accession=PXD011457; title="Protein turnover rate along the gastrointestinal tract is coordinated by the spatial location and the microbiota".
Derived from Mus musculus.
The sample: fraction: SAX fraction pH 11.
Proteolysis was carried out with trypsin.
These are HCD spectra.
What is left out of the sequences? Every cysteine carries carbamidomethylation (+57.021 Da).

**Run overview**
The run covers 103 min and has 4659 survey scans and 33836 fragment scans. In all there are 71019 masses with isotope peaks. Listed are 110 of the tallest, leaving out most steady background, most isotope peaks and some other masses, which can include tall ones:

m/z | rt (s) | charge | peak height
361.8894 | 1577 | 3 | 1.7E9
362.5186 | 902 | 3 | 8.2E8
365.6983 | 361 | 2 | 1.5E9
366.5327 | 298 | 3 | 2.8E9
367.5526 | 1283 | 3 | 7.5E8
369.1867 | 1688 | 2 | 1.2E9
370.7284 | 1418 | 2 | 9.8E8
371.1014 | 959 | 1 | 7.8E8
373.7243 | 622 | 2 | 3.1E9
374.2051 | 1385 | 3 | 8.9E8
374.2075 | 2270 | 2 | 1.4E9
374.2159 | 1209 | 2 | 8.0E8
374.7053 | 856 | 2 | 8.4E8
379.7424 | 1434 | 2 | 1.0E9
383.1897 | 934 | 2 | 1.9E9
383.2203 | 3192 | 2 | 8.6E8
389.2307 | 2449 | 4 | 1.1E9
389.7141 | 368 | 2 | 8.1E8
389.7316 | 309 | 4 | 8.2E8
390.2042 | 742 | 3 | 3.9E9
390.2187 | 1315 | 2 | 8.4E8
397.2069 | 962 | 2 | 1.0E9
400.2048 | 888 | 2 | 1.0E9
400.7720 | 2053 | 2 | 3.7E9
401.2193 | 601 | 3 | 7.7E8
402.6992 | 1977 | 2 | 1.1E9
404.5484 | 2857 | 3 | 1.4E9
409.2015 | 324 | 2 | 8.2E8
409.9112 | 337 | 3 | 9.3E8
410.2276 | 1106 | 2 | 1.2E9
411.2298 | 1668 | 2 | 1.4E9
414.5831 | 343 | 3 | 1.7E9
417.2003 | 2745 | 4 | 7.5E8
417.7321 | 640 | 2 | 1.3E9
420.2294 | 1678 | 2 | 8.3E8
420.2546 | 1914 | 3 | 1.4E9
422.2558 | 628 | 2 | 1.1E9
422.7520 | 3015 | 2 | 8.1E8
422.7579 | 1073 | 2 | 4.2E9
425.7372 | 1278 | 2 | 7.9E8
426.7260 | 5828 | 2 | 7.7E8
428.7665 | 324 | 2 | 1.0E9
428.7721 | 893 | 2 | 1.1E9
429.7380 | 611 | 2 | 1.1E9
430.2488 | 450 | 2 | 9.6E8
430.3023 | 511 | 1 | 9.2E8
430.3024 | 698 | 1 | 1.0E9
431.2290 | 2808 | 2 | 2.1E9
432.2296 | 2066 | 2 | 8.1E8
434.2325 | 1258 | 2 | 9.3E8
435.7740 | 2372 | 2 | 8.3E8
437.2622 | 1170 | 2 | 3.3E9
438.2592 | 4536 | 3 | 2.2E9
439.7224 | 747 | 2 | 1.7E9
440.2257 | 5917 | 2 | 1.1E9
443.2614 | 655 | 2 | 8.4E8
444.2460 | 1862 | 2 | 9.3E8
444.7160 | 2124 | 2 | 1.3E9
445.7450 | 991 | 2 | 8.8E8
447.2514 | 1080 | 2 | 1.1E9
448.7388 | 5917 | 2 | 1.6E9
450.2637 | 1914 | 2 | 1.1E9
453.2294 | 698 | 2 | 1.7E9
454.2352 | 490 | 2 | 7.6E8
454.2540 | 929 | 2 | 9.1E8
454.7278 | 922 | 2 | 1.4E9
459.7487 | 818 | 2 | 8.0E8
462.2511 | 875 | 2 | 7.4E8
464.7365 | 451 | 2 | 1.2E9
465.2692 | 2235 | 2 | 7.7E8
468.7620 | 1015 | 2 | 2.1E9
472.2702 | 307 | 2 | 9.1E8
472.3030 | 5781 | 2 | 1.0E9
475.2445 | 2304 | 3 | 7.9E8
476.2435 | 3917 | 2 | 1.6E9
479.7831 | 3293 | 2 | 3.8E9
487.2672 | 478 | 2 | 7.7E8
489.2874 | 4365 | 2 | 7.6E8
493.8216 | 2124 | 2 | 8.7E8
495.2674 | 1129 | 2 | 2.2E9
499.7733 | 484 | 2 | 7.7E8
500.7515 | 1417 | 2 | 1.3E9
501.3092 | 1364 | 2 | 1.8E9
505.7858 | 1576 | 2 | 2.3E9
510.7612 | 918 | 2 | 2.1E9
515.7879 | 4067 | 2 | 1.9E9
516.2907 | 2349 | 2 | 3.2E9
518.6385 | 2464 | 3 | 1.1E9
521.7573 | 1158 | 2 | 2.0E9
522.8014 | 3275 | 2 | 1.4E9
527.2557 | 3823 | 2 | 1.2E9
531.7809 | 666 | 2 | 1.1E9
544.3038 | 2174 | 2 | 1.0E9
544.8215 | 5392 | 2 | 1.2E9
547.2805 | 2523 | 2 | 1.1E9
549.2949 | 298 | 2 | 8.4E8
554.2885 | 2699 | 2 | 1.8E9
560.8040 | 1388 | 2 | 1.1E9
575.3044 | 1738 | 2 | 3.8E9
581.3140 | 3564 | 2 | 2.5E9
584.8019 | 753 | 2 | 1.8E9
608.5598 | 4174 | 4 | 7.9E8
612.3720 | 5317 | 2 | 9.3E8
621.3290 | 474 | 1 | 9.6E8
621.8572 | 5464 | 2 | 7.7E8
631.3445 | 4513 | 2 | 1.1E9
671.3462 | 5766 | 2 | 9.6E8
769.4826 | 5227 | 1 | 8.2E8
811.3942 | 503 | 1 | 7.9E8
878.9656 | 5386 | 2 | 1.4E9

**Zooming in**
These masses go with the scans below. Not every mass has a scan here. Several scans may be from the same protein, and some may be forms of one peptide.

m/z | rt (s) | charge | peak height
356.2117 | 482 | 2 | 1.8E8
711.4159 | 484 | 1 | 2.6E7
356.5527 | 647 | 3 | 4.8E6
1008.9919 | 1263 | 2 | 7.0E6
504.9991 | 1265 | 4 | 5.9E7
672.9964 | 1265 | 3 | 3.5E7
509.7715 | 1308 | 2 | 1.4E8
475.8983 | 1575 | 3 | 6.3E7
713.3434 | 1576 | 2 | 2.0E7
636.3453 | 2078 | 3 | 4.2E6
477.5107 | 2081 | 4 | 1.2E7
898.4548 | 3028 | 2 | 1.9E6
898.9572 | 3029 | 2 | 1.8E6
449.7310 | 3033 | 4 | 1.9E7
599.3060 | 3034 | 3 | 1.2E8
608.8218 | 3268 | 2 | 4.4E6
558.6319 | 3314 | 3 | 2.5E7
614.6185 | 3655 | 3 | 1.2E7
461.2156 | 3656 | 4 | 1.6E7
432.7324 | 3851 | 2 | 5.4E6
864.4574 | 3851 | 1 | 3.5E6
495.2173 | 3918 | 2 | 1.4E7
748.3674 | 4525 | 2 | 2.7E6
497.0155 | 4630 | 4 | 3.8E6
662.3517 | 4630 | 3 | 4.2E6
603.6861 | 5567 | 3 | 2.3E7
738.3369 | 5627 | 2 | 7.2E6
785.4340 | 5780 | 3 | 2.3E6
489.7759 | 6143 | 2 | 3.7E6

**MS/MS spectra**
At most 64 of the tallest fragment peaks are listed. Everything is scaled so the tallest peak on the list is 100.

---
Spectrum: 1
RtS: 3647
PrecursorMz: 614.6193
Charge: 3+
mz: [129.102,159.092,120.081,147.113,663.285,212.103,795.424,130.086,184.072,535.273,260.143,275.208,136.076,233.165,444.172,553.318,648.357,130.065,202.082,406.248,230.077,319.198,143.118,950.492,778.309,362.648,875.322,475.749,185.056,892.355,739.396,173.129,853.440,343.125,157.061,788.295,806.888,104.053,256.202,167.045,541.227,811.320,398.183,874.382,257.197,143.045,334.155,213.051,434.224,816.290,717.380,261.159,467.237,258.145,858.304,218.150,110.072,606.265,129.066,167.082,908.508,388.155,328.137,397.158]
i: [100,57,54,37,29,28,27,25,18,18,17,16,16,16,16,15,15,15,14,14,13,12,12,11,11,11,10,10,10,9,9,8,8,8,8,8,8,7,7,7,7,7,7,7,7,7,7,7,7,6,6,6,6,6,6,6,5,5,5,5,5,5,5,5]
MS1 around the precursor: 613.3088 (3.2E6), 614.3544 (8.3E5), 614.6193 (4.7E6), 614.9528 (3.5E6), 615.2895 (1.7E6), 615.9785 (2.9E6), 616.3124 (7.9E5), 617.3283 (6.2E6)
Labelled peaks: y1-H2O at 129.102; Imm-W at 159.092; Imm-F at 120.081; y1 at 147.113; y1-NH3 at 130.086; y2 at 275.208; Imm-Y at 136.076; y4 at 553.318; a2 at 202.082; y3 at 406.248; b2 at 230.077; y7 at 950.492; b8-NH3 at 875.322; y7++ at 475.749; b8 at 892.355; y5 at 739.396; y6 at 853.440; y13++ at 806.888; Imm-M at 104.053; int. PNW at 398.183; y2-H2O at 257.197; b2-NH3 at 213.051; y7-NH3++ at 467.237
Matches:
  NDGNYRGDPNWFMKK	very high, 99%
Protein: Transgelin (Tagln, P37804)

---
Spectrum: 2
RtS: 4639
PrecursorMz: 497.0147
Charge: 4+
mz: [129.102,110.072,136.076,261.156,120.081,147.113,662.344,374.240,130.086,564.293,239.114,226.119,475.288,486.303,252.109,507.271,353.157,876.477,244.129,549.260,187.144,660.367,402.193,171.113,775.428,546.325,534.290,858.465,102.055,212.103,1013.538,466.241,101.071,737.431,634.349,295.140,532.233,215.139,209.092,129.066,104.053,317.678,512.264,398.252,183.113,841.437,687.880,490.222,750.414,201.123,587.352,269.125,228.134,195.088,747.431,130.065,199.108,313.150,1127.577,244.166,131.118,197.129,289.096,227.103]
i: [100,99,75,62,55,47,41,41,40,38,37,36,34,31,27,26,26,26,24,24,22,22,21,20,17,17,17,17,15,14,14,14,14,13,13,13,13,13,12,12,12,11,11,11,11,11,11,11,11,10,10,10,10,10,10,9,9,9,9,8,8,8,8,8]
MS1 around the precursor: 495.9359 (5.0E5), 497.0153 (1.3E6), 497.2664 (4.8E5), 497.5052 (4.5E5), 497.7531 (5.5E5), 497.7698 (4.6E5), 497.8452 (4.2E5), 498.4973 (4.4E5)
Labelled peaks: y1-H2O at 129.102; Imm-H at 110.072; y2 at 261.156; Imm-F at 120.081; y1 at 147.113; b5 at 662.344; y3 at 374.240; y1-NH3 at 130.086; b9++ at 564.293; int. TH at 239.114; y4 at 475.288; int. HN at 252.109; b8++ at 507.271; int. THN at 353.157; b7 at 876.477; y2-NH3 at 244.129; b4 at 549.260; int. IT-CO at 187.144; y6 at 660.367; b3 at 402.193; int. PT-CO at 171.113; b6 at 775.428; y5 at 546.325; y8 at 858.465; int. NP at 212.103; b8 at 1013.538; int. ITHN at 466.241; a5 at 634.349; int. NPT-H2O at 295.140; b4-NH3 at 532.233; int. IT at 215.139; Imm-M at 104.053; y8-NH3 at 841.437; int. LN at 228.134; a6 at 747.431; int. PT at 199.108; int. NPT at 313.150; b9 at 1127.577; int. IT-H2O at 197.129
Matches:
  NMRFLITHNPTNATLNK	very high, 99%
Protein: Protein tyrosine phosphatase type IVA 1 (Ptp4a1, Q63739) (or a close relative)
Probably mixed in: LQRLPEYTPRTL (3+, m/z 496.28): b3 at 398.252; y4 at 486.303; y5 at 587.352; b6 at 737.431; y6 at 750.414

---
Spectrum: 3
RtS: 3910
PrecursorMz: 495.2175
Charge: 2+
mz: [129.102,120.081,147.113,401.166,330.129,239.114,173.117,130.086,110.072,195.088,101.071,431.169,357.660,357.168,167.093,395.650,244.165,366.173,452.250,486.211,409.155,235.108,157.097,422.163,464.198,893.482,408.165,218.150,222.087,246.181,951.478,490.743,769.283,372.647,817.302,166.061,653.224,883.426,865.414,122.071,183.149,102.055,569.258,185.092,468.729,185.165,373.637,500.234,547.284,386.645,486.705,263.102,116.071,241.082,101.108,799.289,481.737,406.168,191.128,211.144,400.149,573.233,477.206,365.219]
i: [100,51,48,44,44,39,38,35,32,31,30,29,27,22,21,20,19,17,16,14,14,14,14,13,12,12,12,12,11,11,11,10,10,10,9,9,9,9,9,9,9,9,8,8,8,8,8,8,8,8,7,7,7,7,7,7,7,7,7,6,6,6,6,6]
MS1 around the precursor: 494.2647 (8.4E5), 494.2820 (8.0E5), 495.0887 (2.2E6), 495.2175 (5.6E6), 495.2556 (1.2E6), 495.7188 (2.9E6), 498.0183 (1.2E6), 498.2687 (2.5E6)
Labelled peaks: -
Matches: not identified

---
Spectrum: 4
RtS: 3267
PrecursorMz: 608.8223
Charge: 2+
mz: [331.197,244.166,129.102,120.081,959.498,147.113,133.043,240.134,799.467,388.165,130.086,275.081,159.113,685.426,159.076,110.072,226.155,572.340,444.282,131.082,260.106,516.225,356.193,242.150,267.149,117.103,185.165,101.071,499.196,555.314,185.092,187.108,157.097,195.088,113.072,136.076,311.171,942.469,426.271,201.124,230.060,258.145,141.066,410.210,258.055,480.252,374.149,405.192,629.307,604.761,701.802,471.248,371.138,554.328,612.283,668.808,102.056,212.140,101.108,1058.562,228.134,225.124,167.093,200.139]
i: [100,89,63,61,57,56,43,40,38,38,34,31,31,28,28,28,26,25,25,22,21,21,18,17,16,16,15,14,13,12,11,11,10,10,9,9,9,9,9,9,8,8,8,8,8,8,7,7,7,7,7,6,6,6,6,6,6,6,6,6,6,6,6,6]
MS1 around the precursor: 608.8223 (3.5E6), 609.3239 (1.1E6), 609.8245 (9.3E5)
Labelled peaks: y3 at 331.197; y2 at 244.166; y1-H2O at 129.102; y8 at 959.498; y1 at 147.113; Imm-C(cam) at 133.043; b3-H2O at 240.134; y7 at 799.467; int. CNL at 388.165; y1-NH3 at 130.086; int. CN at 275.081; int. SV-CO at 159.113; y6 at 685.426; b2 at 159.076; y2-H2O at 226.155; y5 at 572.340; y4 at 444.282; a2 at 131.082; int. VC at 260.106; int. CNLQ at 516.225; int. NLQ at 356.193; int. LQ at 242.150; Imm-Q at 101.071; y5-NH3 at 555.314; int. SP at 185.092; int. SV at 187.108; int. SP-CO at 157.097; y8-NH3 at 942.469; y4-H2O at 426.271; int. IS at 201.124; b3 at 258.145; b2-H2O at 141.066; y8++ at 480.252; int. VCN at 374.149; y8-H2O++ at 471.248; y5-H2O at 554.328; Imm-K at 101.108; y9 at 1058.562; int. NL at 228.134; int. NL-CO at 200.139
Matches:
  ASVCNLQISPK	very high, 99%
Protein: Phosphatidylinositol 4-phosphate 3-kinase C2 domain-containing subunit alpha (Pik3c2a, Q61194)

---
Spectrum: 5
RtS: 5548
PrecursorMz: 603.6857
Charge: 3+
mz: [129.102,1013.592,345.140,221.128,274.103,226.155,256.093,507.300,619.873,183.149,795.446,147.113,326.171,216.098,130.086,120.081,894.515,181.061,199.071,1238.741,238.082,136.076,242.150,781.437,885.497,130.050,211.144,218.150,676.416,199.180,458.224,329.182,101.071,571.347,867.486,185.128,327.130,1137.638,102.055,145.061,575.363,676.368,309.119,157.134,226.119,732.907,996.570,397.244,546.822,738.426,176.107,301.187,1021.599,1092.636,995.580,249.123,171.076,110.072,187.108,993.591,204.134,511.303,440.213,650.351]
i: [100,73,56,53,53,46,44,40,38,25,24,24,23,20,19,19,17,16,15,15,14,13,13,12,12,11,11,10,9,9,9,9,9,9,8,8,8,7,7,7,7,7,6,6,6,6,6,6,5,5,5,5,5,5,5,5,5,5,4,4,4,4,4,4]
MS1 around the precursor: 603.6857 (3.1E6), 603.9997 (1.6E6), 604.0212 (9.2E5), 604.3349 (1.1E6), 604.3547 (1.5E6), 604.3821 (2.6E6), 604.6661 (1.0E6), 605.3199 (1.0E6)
Labelled peaks: y1-H2O at 129.102; y9 at 1013.592; b4 at 345.140; b3 at 274.103; int. PK at 226.155; b3-H2O at 256.093; y9++ at 507.300; y11++ at 619.873; int. LP-CO at 183.149; y1 at 147.113; int. SGA at 216.098; y1-NH3 at 130.086; b2-H2O at 199.071; y11 at 1238.741; int. GAL at 242.150; b1 at 130.050; int. LP at 211.144; y2 at 218.150; y12++ at 676.416; b5 at 458.224; int. SGAL at 329.182; Imm-Q at 101.071; y10++ at 571.347; int. AL at 185.128; b4-H2O at 327.130; a1 at 102.055; int. SG at 145.061; int. AL-CO at 157.134; int. PQ at 226.119; y9-NH3 at 996.570; b5-H2O at 440.213; b7-H2O at 650.351
Matches:
  [Acetyl]-SSGALLPKPQMRGLLAK	very high, 99%
Protein: Cytochrome c oxidase subunit 6C (Cox6c, Q9CPQ1)

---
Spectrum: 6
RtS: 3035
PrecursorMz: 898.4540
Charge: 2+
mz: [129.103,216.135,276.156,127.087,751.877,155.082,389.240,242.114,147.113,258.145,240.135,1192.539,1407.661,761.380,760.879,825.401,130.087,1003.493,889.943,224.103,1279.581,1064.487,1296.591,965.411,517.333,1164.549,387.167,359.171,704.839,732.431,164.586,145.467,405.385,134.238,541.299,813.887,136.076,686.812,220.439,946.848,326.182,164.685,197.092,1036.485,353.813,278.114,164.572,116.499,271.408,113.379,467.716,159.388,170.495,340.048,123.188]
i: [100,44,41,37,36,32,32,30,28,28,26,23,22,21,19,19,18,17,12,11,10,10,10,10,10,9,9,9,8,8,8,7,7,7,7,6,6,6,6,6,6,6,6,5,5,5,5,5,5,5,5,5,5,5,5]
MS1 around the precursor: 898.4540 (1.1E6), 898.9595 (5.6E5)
Labelled peaks: y1-H2O at 129.103; int. SK at 216.135; y2 at 276.156; a2 at 127.087; b14-H2O++ at 751.877; b2 at 155.082; y3 at 389.240; b3 at 242.114; y1 at 147.113; y2-H2O at 258.145; b11 at 1192.539; b13 at 1407.661; b14++ 13C at 761.380; b14++ at 760.879; b15++ at 825.401; y1-NH3 at 130.087; p-NH3++ at 889.943; b3-H2O at 224.103; b12 at 1279.581; b10 at 1064.487; b9 at 965.411; y4 at 517.333; a11 at 1164.549; b4-H2O at 387.167; y6 at 732.431; Imm-Y at 136.076; a10 at 1036.485
Matches:
  GPSYGMSREVQSKIEK	very high, 99%
Protein: Transgelin (Tagln, P37804)

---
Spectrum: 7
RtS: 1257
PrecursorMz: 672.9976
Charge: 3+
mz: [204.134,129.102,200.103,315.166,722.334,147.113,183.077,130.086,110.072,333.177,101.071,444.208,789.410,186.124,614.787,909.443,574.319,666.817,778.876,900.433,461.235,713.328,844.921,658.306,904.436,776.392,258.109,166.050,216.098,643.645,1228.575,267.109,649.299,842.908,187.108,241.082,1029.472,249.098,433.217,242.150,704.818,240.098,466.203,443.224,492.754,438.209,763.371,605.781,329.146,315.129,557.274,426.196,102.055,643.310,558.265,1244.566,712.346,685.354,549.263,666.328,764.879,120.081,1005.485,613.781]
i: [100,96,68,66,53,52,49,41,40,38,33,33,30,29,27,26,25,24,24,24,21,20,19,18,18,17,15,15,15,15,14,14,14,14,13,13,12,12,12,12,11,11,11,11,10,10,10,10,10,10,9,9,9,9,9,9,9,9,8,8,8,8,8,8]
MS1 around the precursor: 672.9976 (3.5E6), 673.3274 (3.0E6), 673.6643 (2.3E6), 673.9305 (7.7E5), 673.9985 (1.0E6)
Labelled peaks: y2 at 204.134; y1-H2O at 129.102; b2 at 200.103; y3-H2O at 315.166; b12++ at 722.334; y1 at 147.113; b2-NH3 at 183.077; y1-NH3 at 130.086; Imm-H at 110.072; y3 at 333.177; Imm-Q at 101.071; y4-NH3 at 444.208; y7 at 789.410; y2-H2O at 186.124; b10++ at 614.787; y15++ at 909.443; y5 at 574.319; b13++ at 778.876; y15-H2O++ at 900.433; y4 at 461.235; b12-H2O++ at 713.328; y14++ at 844.921; b11++ at 658.306; y8 at 904.436; y13++ at 776.392; int. QE at 258.109; int. SQ at 216.098; b10 at 1228.575; int. EH at 267.109; b11-H2O++ at 649.299; b14++ at 842.908; y2-NH3 at 187.108; int. EH-H2O at 249.098; b7++ at 433.217; int. QL at 242.150; int. QE-H2O at 240.098; b4 at 466.203; y4-H2O at 443.224; a4 at 438.209; b10-H2O++ at 605.781; b3 at 329.146; int. QEG at 315.129; b9++ at 557.274; Imm-E at 102.055; y12++ at 712.346; y6-NH3 at 685.354; Imm-F at 120.081; y9 at 1005.485
Matches:
  AQEHKRDFTDSQLQEGK	very high, 99%
Protein: Transgelin (Tagln, P37804)

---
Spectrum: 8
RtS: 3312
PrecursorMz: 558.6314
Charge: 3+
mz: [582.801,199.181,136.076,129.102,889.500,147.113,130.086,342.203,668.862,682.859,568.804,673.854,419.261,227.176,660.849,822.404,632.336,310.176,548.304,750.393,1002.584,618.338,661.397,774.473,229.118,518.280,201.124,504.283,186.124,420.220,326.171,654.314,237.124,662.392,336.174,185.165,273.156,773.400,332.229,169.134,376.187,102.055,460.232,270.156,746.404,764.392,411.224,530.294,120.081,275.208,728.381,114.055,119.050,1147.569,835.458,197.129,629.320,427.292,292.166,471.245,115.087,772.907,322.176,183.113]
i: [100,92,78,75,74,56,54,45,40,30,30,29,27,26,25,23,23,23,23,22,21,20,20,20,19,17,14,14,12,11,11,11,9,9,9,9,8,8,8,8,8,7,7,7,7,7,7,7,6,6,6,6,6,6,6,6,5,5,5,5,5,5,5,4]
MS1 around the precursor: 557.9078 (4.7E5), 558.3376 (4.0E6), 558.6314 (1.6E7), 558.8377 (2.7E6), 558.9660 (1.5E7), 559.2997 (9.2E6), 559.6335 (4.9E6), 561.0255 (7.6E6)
Labelled peaks: b10++ at 582.801; Imm-Y at 136.076; y1-H2O at 129.102; y1 at 147.113; y1-NH3 at 130.086; b12++ at 682.859; b12-H2O++ at 673.854; b7-NH3 at 822.404; b11++ at 632.336; y2 at 310.176; int. VE at 229.118; b9++ at 518.280; int. VT at 201.124; b7++ at 420.220; int. PVE at 326.171; b5-NH3 at 654.314; b5++ at 336.174; int. PV-CO at 169.134; b6-NH3++ at 376.187; Imm-E at 102.055; b8-NH3++ at 460.232; b2 at 270.156; b13++ at 764.392; y3 at 411.224; b1 at 114.055; b10-NH3 at 1147.569; y7 at 835.458; int. PV at 197.129; y2-H2O at 292.166; int. VT-H2O at 183.113
Matches:
  [Acetyl]-ARMNRPAPVEVTYK	very high, 99%
Protein: Protein tyrosine phosphatase type IVA 1 (Ptp4a1, Q63739)

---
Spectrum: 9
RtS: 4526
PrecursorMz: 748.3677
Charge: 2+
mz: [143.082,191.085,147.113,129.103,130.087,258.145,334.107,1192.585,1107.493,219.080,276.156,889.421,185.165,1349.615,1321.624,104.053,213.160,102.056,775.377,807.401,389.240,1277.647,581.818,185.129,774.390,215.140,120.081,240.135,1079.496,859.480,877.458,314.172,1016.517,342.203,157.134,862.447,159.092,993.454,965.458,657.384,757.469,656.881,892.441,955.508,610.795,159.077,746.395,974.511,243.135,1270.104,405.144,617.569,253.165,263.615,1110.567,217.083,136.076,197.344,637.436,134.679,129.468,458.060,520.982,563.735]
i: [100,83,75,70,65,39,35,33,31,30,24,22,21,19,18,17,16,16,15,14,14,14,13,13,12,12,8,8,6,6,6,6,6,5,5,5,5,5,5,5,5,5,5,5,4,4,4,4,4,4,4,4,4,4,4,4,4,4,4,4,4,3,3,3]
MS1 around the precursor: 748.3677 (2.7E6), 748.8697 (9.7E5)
Labelled peaks: a2 at 191.085; y1 at 147.113; y1-H2O at 129.103; y1-NH3 at 130.087; y2-H2O at 258.145; b3 at 334.107; b10 at 1107.493; b2 at 219.080; y2 at 276.156; b12 at 1349.615; a12 at 1321.624; Imm-M at 104.053; Imm-E at 102.056; b7 at 775.377; y3 at 389.240; y11 at 1277.647; y10++ at 581.818; int. TL at 215.140; a10 at 1079.496; y7 at 877.458; b9 at 993.454; a9 at 965.458; b11++ at 610.795; int. LE at 243.135; b4 at 405.144
Matches:
  SMDATLRSMNLEK	very high, 99%
Protein: Charged multivesicular body protein 1B2 (Chmp1b2, Q9CQD4)

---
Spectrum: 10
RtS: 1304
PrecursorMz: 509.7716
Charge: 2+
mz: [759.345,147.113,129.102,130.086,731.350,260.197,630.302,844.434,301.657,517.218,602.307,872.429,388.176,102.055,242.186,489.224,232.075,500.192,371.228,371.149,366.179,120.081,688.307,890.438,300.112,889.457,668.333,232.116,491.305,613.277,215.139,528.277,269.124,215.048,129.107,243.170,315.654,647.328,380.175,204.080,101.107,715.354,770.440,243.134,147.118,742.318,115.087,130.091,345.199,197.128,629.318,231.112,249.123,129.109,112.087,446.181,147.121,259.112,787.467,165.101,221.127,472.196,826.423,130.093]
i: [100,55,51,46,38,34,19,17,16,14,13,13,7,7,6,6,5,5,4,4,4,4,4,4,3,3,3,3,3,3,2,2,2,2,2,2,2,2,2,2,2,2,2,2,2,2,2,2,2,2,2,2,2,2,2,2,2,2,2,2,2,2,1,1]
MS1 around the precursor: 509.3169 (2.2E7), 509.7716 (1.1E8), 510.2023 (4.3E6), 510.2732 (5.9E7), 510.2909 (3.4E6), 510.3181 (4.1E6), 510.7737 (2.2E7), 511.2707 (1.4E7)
Labelled peaks: b6 at 759.345; y1 at 147.113; y1-H2O at 129.102; y1-NH3 at 130.086; a6 at 731.350; y2 at 260.197; b5 at 630.302; a7 at 844.434; b4 at 517.218; a5 at 602.307; b7 at 872.429; b3 at 388.176; Imm-E at 102.055; y2-H2O at 242.186; a4 at 489.224; b2 at 232.075; b4-NH3 at 500.192; y3-H2O at 371.228; b3-NH3 at 371.149; b5-NH3 at 613.277; int. EL-CO at 215.139; int. RELE at 528.277; y2-NH3 at 243.170; b5++ at 315.654; b6++ at 380.175; a2 at 204.080; Imm-K at 101.107; y6-NH3 at 770.440; int. EL at 243.134; b6-NH3 at 742.318; Imm-R-NH3 at 112.087; int. CRE at 446.181; b4++ at 259.112; y6 at 787.467
Matches:
  ACRELELK	very high, 99%
Protein: Succinate--CoA ligase [GDP-forming] subunit beta, mitochondrial (Suclg2, Q9Z2I8)

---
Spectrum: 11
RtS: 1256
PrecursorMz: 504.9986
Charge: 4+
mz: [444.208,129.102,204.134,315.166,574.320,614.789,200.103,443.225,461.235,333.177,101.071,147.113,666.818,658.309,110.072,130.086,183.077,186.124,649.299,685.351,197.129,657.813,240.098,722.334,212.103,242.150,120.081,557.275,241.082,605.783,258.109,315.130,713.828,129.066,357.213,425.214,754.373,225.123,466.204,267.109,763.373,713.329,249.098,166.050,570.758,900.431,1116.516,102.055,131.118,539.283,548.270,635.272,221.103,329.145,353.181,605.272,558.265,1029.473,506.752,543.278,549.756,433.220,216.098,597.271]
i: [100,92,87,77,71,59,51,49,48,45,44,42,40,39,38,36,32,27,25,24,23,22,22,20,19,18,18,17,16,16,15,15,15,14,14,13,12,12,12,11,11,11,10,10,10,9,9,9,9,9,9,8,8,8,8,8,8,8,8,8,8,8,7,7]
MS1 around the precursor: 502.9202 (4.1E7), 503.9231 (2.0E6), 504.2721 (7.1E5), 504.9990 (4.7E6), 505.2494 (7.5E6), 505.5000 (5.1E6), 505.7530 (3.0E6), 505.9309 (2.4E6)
Same neutral mass as scan 7, at another charge and at about the same time. The peaks in common include scan 7's b10++, b11++, b12++, y1, y2, y3, y4 and y5.
Labelled peaks: y4-NH3 at 444.208; y1-H2O at 129.102; y2 at 204.134; y3-H2O at 315.166; y5 at 574.320; b10++ at 614.789; b2 at 200.103; y4-H2O at 443.225; y4 at 461.235; y3 at 333.177; Imm-Q at 101.071; y1 at 147.113; b11++ at 658.309; Imm-H at 110.072; y1-NH3 at 130.086; b2-NH3 at 183.077; y2-H2O at 186.124; b11-H2O++ at 649.299; y6-NH3 at 685.351; int. QE-H2O at 240.098; b12++ at 722.334; int. QL at 242.150; Imm-F at 120.081; b9++ at 557.275; b10-H2O++ at 605.783; int. QE at 258.109; int. QEG at 315.130; b12-NH3++ at 713.828; b4 at 466.204; int. EH at 267.109; b12-H2O++ at 713.329; int. EH-H2O at 249.098; y15-H2O++ at 900.431; Imm-E at 102.055; b9-H2O++ at 548.270; b3 at 329.145; b8++ at 506.752; b7++ at 433.220; int. SQ at 216.098
Matches:
  AQEHKRDFTDSQLQEGK	very high, 99%
Protein: Transgelin (Tagln, P37804)

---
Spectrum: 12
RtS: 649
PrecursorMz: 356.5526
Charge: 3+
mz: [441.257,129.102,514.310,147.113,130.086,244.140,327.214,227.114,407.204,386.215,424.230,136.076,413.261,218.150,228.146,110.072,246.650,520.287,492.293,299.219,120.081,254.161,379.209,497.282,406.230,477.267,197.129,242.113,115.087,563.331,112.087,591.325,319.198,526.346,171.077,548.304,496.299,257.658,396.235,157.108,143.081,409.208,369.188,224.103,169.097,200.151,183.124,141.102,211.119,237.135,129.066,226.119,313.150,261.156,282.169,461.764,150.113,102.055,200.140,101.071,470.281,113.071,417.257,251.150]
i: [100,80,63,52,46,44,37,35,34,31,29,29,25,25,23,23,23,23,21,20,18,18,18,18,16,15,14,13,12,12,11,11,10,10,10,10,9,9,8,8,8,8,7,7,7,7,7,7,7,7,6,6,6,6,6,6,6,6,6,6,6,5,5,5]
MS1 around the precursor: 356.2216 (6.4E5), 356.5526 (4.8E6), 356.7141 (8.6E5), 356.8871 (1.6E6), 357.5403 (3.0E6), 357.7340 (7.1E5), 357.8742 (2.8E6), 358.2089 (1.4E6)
Labelled peaks: b4 at 441.257; y1-H2O at 129.102; y4 at 514.310; y1 at 147.113; y1-NH3 at 130.086; b3 at 327.214; b4-NH3 at 424.230; a4 at 413.261; b2 at 228.146; a3 at 299.219; y4-NH3 at 497.282; Imm-R-NH3 at 112.087; y4-H2O at 496.299; y4++ at 257.658; a2 at 200.151; b2-NH3 at 211.119; y2 at 261.156; y3 at 417.257
Matches:
  RAVNLPRNK	very high, 99%
Protein: Phosphatidylinositol 4-phosphate 3-kinase C2 domain-containing subunit alpha (Pik3c2a, Q61194)

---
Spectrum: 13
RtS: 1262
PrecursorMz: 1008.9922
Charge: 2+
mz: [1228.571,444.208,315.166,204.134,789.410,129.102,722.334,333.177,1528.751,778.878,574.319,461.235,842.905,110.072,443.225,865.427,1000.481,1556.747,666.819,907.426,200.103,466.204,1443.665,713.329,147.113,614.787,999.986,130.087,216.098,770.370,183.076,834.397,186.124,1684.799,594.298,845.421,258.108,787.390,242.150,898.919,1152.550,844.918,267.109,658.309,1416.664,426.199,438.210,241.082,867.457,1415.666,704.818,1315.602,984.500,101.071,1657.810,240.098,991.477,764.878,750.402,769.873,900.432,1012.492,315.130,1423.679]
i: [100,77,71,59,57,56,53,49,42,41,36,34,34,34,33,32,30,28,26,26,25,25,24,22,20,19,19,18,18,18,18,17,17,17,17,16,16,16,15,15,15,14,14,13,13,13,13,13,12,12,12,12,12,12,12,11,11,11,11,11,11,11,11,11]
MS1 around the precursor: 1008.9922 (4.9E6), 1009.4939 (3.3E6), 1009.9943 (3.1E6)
The same neutral mass as scan 7, at another charge and at about the same time. The peaks in common include scan 7's b14++, y1, y2, y3, y4, y5, y7 and y14++.
Labelled peaks: b10 at 1228.571; y4-NH3 at 444.208; y3-H2O at 315.166; y2 at 204.134; y7 at 789.410; y1-H2O at 129.102; b12++ at 722.334; y3 at 333.177; a13 at 1528.751; b13++ at 778.878; y5 at 574.319; y4 at 461.235; b14++ at 842.905; Imm-H at 110.072; y4-H2O at 443.225; b7 at 865.427; p-NH3++ at 1000.481; b13 at 1556.747; b15++ at 907.426; b2 at 200.103; b4 at 466.204; b12 at 1443.665; b12-H2O++ at 713.329; y1 at 147.113; b10++ at 614.787; p-H2O++ at 999.986; y1-NH3 at 130.087; int. SQ at 216.098; b13-NH3++ at 770.370; b2-NH3 at 183.076; b14-NH3++ at 834.397; y2-H2O at 186.124; b14 at 1684.799; b5 at 594.298; y14++ 13C at 845.421; int. QE at 258.108; int. QL at 242.150; b15-NH3++ at 898.919; y10 at 1152.550; y14++ at 844.918; int. EH at 267.109; b11++ at 658.309; a12 13C at 1416.664; a4 at 438.210; a12 at 1415.666; b11 at 1315.602; a8 at 984.500; Imm-Q at 101.071; int. QE-H2O at 240.098; b6 at 750.402; b13-H2O++ at 769.873; y15-H2O++ at 900.432; b8 at 1012.492; int. QEG at 315.130; y12 at 1423.679
Matches:
  AQEHKRDFTDSQLQEGK	very high, 99%
Protein: Transgelin (Tagln, P37804)

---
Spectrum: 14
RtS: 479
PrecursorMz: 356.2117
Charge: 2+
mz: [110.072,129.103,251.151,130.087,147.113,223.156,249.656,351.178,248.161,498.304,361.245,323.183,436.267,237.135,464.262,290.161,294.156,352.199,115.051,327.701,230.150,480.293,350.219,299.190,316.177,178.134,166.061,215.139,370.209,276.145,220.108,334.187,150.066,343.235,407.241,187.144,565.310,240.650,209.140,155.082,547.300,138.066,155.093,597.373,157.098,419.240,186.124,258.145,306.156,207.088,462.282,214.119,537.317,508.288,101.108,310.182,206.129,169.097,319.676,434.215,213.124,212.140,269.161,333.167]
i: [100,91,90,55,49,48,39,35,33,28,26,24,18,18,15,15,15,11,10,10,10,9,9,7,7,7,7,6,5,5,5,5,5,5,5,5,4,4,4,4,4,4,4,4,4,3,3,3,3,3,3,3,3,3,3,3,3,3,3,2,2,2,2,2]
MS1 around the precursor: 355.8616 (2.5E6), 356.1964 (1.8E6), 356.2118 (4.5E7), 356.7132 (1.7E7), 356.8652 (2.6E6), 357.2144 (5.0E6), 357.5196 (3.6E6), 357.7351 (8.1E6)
Labelled peaks: Imm-H at 110.072; y1-H2O at 129.103; int. HL at 251.151; y1-NH3 at 130.087; y1 at 147.113; int. HL-CO at 223.156; y4++ at 249.656; b4 at 351.178; y2 at 248.161; y4 at 498.304; y3 at 361.245; a4 at 323.183; a5 at 436.267; int. VH at 237.135; b5 at 464.262; int. GVH at 294.156; int. HLT at 352.199; b2 at 115.051; y6++ at 327.701; y2-H2O at 230.150; y4-H2O at 480.293; int. VHL at 350.219; y5++ at 299.190; int. LT at 215.139; int. HLT-H2O at 334.187; y3-H2O at 343.235; int. GVHL at 407.241; int. LT-CO at 187.144; b6 at 565.310; y4-H2O++ at 240.650; int. VH-CO at 209.140; b6-H2O at 547.300; y5 at 597.373; int. GV at 157.098; a3 at 186.124; b3 at 214.119; a6 at 537.317; Imm-K at 101.108; b4-H2O at 333.167
Matches:
  GGVHLTK	very high, 99%
Protein: Succinate--CoA ligase [GDP-forming] subunit beta, mitochondrial (Suclg2, Q9Z2I8)

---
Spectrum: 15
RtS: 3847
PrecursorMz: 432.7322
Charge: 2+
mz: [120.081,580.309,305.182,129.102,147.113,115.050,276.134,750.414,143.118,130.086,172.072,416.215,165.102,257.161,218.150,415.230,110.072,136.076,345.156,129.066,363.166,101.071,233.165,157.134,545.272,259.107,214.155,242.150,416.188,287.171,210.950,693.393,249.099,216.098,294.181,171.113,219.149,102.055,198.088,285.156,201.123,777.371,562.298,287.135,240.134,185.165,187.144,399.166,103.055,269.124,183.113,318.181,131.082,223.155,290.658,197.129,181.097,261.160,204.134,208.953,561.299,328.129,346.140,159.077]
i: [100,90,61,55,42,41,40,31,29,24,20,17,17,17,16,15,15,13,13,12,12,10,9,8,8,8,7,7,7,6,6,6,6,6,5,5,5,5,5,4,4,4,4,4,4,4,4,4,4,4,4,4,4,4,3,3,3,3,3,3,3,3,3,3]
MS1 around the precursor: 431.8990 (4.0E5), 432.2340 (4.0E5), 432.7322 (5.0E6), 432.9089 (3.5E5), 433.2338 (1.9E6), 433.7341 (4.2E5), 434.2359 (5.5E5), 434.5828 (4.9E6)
Labelled peaks: Imm-F at 120.081; y5 at 580.309; y3 at 305.182; y1-H2O at 129.102; y1 at 147.113; b1 at 115.050; int. FQ at 276.134; y7 at 750.414; int. GI-CO at 143.118; y1-NH3 at 130.086; b2 at 172.072; y4-NH3 at 416.215; a3 at 257.161; y2 at 218.150; y4-H2O at 415.230; int. FQS-H2O at 345.156; int. FQS at 363.166; Imm-Q at 101.071; int. IF-CO at 233.165; y3-H2O at 287.171; y6 at 693.393; int. QS at 216.098; int. GI at 171.113; int. QS-H2O at 198.088; b3 at 285.156; y2-NH3 at 201.123; y5-H2O at 562.298; int. QSA at 287.135; int. QSA-H2O at 269.124; int. GIF at 318.181; int. SA-CO at 131.082; y5++ at 290.658; int. IF at 261.160; int. SA at 159.077
Matches:
  [Carbamyl]-AGIFQSAK	high, 90%
Protein: Cytochrome c oxidase subunit 6C (Cox6c, Q9CPQ1)

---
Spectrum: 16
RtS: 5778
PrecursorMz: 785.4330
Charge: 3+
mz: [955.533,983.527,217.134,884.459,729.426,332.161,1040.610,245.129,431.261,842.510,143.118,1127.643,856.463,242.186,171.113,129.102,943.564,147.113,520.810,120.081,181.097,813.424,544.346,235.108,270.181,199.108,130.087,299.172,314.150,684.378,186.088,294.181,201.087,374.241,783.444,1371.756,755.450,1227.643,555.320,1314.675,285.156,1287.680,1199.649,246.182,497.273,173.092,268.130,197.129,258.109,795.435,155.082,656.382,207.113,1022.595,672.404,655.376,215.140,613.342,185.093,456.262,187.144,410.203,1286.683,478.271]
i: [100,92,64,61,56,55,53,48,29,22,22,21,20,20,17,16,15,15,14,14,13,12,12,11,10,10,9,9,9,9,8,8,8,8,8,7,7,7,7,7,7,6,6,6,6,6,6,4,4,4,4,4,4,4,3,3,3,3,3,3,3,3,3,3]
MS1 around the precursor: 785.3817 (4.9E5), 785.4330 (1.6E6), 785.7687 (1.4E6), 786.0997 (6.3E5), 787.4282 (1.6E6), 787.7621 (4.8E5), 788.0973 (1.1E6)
Labelled peaks: a11 at 955.533; b11 at 983.527; int. PF-CO at 217.134; b10 at 884.459; y8 at 729.426; int. PFS at 332.161; y11 at 1040.610; int. PF at 245.129; y5 at 431.261; y9 at 842.510; int. GI-CO at 143.118; y12 at 1127.643; a10 at 856.463; int. GI at 171.113; y1-H2O at 129.102; y10 at 943.564; y1 at 147.113; y11++ at 520.810; Imm-F at 120.081; int. PT-H2O at 181.097; b9 at 813.424; y6 at 544.346; int. FS at 235.108; int. PT at 199.108; y1-NH3 at 130.087; int. LGQ at 299.172; int. PFS-H2O at 314.150; int. GQ at 186.088; b2 at 201.087; y4 at 374.241; y14 at 1371.756; b13 at 1227.643; y12-H2O++ at 555.320; b14 at 1314.675; int. GGAV at 285.156; a13 at 1199.649; y2 at 246.182; int. PTLGQ at 497.273; a2 at 173.092; int. VP at 197.129; b3 at 258.109; int. FS-CO at 207.113; y11-H2O at 1022.595; y7 at 672.404; y7-NH3 at 655.376; int. TL at 215.140; int. SP at 185.093; int. TL-CO at 187.144; a14 at 1286.683
Matches:
  AEGIARSAGAVPFSPTLGQIGGAVK	very high, 99%
Protein: Phosphatidylinositol 4-phosphate 3-kinase C2 domain-containing subunit alpha (Pik3c2a, Q61194)

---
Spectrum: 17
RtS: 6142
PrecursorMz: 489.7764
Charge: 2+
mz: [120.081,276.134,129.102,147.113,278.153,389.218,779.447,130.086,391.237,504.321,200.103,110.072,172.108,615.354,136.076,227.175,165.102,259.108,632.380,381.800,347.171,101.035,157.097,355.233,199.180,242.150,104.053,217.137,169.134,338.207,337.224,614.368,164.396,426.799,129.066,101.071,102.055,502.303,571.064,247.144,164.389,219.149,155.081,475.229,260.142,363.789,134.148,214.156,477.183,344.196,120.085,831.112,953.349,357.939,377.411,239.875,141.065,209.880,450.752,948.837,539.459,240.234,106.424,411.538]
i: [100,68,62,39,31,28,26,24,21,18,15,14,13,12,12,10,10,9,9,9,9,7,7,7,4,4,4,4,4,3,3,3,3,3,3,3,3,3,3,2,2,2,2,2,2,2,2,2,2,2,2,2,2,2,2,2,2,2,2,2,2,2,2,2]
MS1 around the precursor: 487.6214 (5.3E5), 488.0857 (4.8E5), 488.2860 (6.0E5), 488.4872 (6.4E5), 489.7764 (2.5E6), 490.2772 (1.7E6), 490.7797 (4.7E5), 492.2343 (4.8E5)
Labelled peaks: -
Matches: unidentified

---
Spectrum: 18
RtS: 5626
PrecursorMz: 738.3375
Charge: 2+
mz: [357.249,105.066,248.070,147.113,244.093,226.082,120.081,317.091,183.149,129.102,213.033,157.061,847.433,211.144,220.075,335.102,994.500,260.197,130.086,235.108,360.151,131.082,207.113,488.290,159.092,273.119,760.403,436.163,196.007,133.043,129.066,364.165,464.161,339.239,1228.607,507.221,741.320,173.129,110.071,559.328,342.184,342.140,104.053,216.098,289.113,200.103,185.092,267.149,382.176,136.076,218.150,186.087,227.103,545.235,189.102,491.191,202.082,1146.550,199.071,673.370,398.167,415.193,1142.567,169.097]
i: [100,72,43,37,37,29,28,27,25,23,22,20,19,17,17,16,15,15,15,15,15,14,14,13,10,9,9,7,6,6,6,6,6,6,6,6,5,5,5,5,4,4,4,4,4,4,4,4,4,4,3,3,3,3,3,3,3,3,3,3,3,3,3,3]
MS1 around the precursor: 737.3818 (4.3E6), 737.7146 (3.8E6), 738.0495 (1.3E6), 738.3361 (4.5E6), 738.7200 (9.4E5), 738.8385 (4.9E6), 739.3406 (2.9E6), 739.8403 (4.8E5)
Labelled peaks: y3 at 357.249; b2 at 248.070; y1 at 147.113; Imm-F at 120.081; b3-H2O at 317.091; int. PL-CO at 183.149; y1-H2O at 129.102; y8 at 847.433; int. PL at 211.144; a2 at 220.075; b3 at 335.102; y9 at 994.500; y2 at 260.197; y1-NH3 at 130.086; int. SF at 235.108; int. SSNA at 360.151; int. SF-CO at 207.113; y4 at 488.290; int. SNA at 273.119; y7 at 760.403; Imm-C(cam) at 133.043; int. SFF-H2O at 364.165; b4-H2O at 464.161; y3-H2O at 339.239; y11 at 1228.607; y5 at 559.328; int. MPL at 342.184; Imm-M at 104.053; int. SSN at 289.113; int. SFF at 382.176; int. NA at 186.087; int. SN at 202.082; y6 at 673.370
Matches:
  SCSFFSSNAMPLK	very high, 99%
Protein: Phosphatidylinositol 4-phosphate 3-kinase C2 domain-containing subunit alpha (Pik3c2a, Q61194)

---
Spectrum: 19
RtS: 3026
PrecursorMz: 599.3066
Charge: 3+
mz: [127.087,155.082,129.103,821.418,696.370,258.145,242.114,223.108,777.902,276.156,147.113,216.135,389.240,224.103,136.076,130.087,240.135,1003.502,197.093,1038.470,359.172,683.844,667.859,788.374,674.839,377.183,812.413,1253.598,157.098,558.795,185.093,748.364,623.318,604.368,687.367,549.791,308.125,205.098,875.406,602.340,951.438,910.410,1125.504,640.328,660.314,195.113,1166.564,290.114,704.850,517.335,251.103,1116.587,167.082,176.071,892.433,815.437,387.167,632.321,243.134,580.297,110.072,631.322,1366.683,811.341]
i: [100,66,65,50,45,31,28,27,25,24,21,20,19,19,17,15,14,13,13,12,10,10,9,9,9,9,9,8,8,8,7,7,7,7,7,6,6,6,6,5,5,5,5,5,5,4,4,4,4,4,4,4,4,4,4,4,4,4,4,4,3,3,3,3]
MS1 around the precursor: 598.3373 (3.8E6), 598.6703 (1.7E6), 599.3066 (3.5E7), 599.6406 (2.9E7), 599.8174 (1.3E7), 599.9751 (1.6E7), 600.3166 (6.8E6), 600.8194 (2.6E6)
The same neutral mass as scan 6, in a different charge state and at about the same time. Recurring here: scan 6's b2, b3, y1, y2, y3 and y4.
Labelled peaks: a2 at 127.087; b2 at 155.082; y1-H2O at 129.103; y14++ at 821.418; y12++ at 696.370; y2-H2O at 258.145; b3 at 242.114; int. SY-CO at 223.108; y13++ at 777.902; y2 at 276.156; y1 at 147.113; int. SK at 216.135; y3 at 389.240; b3-H2O at 224.103; Imm-Y at 136.076; y1-NH3 at 130.087; y11++ at 667.859; y14-H2O++ at 812.413; int. PS-CO at 157.098; int. PS at 185.093; y5 at 604.368; y12-H2O++ at 687.367; int. SYG at 308.125; y10++ at 602.340; int. SYG-H2O at 290.114; y4 at 517.335; int. SY at 251.103; int. PS-H2O at 167.082; b4-H2O at 387.167; int. IE at 243.134; y15+++ at 580.297
Matches:
  GPSYGMSREVQSKIEK	very high, 99%
Protein: Transgelin (Tagln, P37804)

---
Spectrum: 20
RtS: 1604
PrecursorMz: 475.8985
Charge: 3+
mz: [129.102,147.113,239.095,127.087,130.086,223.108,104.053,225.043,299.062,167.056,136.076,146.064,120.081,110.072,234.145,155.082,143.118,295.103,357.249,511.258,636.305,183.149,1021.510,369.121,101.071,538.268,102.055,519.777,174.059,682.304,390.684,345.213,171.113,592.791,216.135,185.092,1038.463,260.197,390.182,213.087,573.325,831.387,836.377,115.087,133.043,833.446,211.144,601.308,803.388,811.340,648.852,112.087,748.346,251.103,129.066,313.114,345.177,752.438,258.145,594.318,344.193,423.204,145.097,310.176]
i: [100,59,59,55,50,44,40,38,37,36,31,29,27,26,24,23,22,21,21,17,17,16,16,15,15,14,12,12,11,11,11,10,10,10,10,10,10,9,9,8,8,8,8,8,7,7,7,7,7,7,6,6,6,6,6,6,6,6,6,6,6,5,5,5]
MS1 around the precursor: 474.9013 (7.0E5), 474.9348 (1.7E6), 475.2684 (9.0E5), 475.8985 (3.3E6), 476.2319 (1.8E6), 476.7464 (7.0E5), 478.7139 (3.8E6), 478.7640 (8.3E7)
Against scan 19, this peptide measures about 370.22 Da lighter. Shared peaks include scan 19's b2 and y1. Shifted by that mass, divided by the ion's charge: scan 19's y5 to 234.145 (y2 here), y12++ to 511.258 (y9++ here), y13++ to 592.791 (y10++ here), y14++ to 636.305 (y11++ here).
Labelled peaks: y1-H2O at 129.102; y1 at 147.113; a2 at 127.087; y1-NH3 at 130.086; Imm-M at 104.053; Imm-Y at 136.076; y2 at 234.145; b2 at 155.082; y9++ at 511.258; y11++ at 636.305; y9 at 1021.510; Imm-Q at 101.071; Imm-E at 102.055; y10++ at 592.791; y2-H2O at 216.135; b8 at 836.377; y7 at 833.446; Imm-R-NH3 at 112.087; y3-NH3 at 345.177; y3-H2O at 344.193
Matches:
  GPSYGMSREVQSK	very high, 99%
Protein: Transgelin (Tagln, P37804)

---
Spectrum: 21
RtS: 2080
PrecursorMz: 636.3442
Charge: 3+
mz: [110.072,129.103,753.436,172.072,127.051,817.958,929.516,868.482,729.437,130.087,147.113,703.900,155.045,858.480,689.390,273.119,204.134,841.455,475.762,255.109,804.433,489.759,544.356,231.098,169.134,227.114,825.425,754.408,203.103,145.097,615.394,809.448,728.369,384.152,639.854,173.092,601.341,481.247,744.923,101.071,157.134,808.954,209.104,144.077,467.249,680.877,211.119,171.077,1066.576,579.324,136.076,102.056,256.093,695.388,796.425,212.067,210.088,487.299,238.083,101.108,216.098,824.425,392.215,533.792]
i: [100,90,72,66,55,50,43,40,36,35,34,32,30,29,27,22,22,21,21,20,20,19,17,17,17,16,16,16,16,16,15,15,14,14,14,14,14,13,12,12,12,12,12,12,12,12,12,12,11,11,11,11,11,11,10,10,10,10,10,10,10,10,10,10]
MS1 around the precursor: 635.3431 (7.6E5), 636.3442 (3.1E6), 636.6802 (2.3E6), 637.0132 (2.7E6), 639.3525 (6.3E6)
Labelled peaks: Imm-H at 110.072; y1-H2O at 129.103; y13++ at 753.436; b2 at 172.072; y14++ at 817.958; y8 at 929.516; y15++ at 868.482; y6 at 729.437; y1-NH3 at 130.087; y1 at 147.113; y12++ at 703.900; b2-NH3 at 155.045; y7 at 858.480; b3 at 273.119; b8 at 841.455; b3-H2O at 255.109; b9++ at 489.759; y4 at 544.356; int. TE at 231.098; int. TE-CO at 203.103; y5 at 615.394; y14-NH3++ at 809.448; b7 at 728.369; b4-H2O at 384.152; b9-NH3++ at 481.247; y13-NH3++ at 744.923; Imm-Q at 101.071; y14-H2O++ at 808.954; int. HA at 209.104; a2 at 144.077; y9 at 1066.576; y15+++ at 579.324; Imm-E at 102.056; b3-NH3 at 256.093; y12-NH3++ at 695.388; Imm-K at 101.108; int. NT at 216.098; b8-NH3 at 824.425; y9++ at 533.792
Matches:
  GNTEVARIHAENAIRQK	very high, 99%
Protein: Charged multivesicular body protein 1B2 (Chmp1b2, Q9CQD4)

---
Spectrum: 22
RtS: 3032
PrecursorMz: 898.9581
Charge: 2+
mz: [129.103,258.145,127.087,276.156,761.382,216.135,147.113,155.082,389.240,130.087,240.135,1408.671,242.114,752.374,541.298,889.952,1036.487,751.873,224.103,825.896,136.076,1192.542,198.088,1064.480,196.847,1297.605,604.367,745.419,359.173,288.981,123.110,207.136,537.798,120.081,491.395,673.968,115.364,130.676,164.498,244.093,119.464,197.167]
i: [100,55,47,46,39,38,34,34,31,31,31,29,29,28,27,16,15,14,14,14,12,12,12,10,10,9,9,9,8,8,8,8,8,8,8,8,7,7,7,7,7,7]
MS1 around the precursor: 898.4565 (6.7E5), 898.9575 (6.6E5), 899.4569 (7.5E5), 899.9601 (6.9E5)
Labelled peaks: y1-H2O at 129.103; y2-H2O at 258.145; a2 at 127.087; y2 at 276.156; int. SK at 216.135; y1 at 147.113; b2 at 155.082; y3 at 389.240; y1-NH3 at 130.087; b3 at 242.114; b14-NH3++ at 752.374; a10 at 1036.487; b14-H2O++ at 751.873; b3-H2O at 224.103; Imm-Y at 136.076; b11 at 1192.542; b10 at 1064.480; y5 at 604.367
Matches:
  GPSYGMSREVQSKIEK via the M+1 peak	high, 90%
Protein: Transgelin (Tagln, P37804)

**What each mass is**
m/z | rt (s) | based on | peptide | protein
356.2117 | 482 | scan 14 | GGVHLTK | Suclg2
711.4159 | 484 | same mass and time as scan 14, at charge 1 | GGVHLTK | Suclg2
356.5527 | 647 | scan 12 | RAVNLPRNK | Pik3c2a
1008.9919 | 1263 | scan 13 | AQEHKRDFTDSQLQEGK | Tagln
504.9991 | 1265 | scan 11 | AQEHKRDFTDSQLQEGK | Tagln
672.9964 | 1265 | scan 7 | AQEHKRDFTDSQLQEGK | Tagln
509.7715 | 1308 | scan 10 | ACRELELK | Suclg2
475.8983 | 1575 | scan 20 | GPSYGMSREVQSK | Tagln
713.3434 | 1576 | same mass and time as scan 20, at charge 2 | GPSYGMSREVQSK | Tagln
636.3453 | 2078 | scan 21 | GNTEVARIHAENAIRQK | Chmp1b2
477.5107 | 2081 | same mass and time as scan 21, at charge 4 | GNTEVARIHAENAIRQK | Chmp1b2
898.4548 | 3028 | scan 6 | GPSYGMSREVQSKIEK | Tagln
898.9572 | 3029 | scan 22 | GPSYGMSREVQSKIEK via the M+1 peak | Tagln
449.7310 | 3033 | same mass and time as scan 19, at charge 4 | GPSYGMSREVQSKIEK | Tagln
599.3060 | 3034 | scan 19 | GPSYGMSREVQSKIEK | Tagln
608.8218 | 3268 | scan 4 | ASVCNLQISPK | Pik3c2a
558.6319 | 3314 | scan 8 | [Acetyl]-ARMNRPAPVEVTYK | Ptp4a1
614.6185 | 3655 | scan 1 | NDGNYRGDPNWFMKK | Tagln
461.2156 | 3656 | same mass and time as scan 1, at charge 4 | NDGNYRGDPNWFMKK | Tagln
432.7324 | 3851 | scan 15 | [Carbamyl]-AGIFQSAK | Cox6c
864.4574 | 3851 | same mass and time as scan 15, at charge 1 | [Carbamyl]-AGIFQSAK | Cox6c
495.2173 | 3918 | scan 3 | unlabelled | -
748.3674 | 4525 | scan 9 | SMDATLRSMNLEK | Chmp1b2
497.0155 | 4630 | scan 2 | NMRFLITHNPTNATLNK | Ptp4a1 (or a close relative)
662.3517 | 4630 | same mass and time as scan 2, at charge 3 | NMRFLITHNPTNATLNK | Ptp4a1 (or a close relative)
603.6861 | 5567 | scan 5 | [Acetyl]-SSGALLPKPQMRGLLAK | Cox6c
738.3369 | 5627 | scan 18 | SCSFFSSNAMPLK | Pik3c2a
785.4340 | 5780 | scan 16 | AEGIARSAGAVPFSPTLGQIGGAVK | Pik3c2a
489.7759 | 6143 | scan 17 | unlabelled | -

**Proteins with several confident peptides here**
- Scans 1, 6, 7, 11, 13, 19, 20 and 22: 4 peptides of Transgelin (Tagln, P37804). These scans cover residues 5-20 and 141-172 of its 201 residues.
- Scans 2 and 8: 2 peptides of Protein tyrosine phosphatase type IVA 1 (Ptp4a1, Q63739). These scans cover residues 2-32 of its 173 residues. 1 of the peptides could also come from a close relative.
- Scans 4, 12, 16 and 18: 4 peptides of Phosphatidylinositol 4-phosphate 3-kinase C2 domain-containing subunit alpha (Pik3c2a, Q61194). These scans cover residues 253-263, 606-614, 1108-1120 and 1540-1564 of its 1686 residues.
- Scans 5 and 15: 2 peptides of Cytochrome c oxidase subunit 6C (Cox6c, Q9CPQ1). These scans cover residues 2-18 and 69-76 of its 76 residues.
- Scans 9 and 21: 2 peptides of Charged multivesicular body protein 1B2 (Chmp1b2, Q9CQD4). These scans cover residues 43-59 and 98-110 of its 199 residues.
- Scans 10 and 14: 2 peptides of Succinate--CoA ligase [GDP-forming] subunit beta, mitochondrial (Suclg2, Q9Z2I8). These scans cover residues 103-109 and 380-387 of its 433 residues.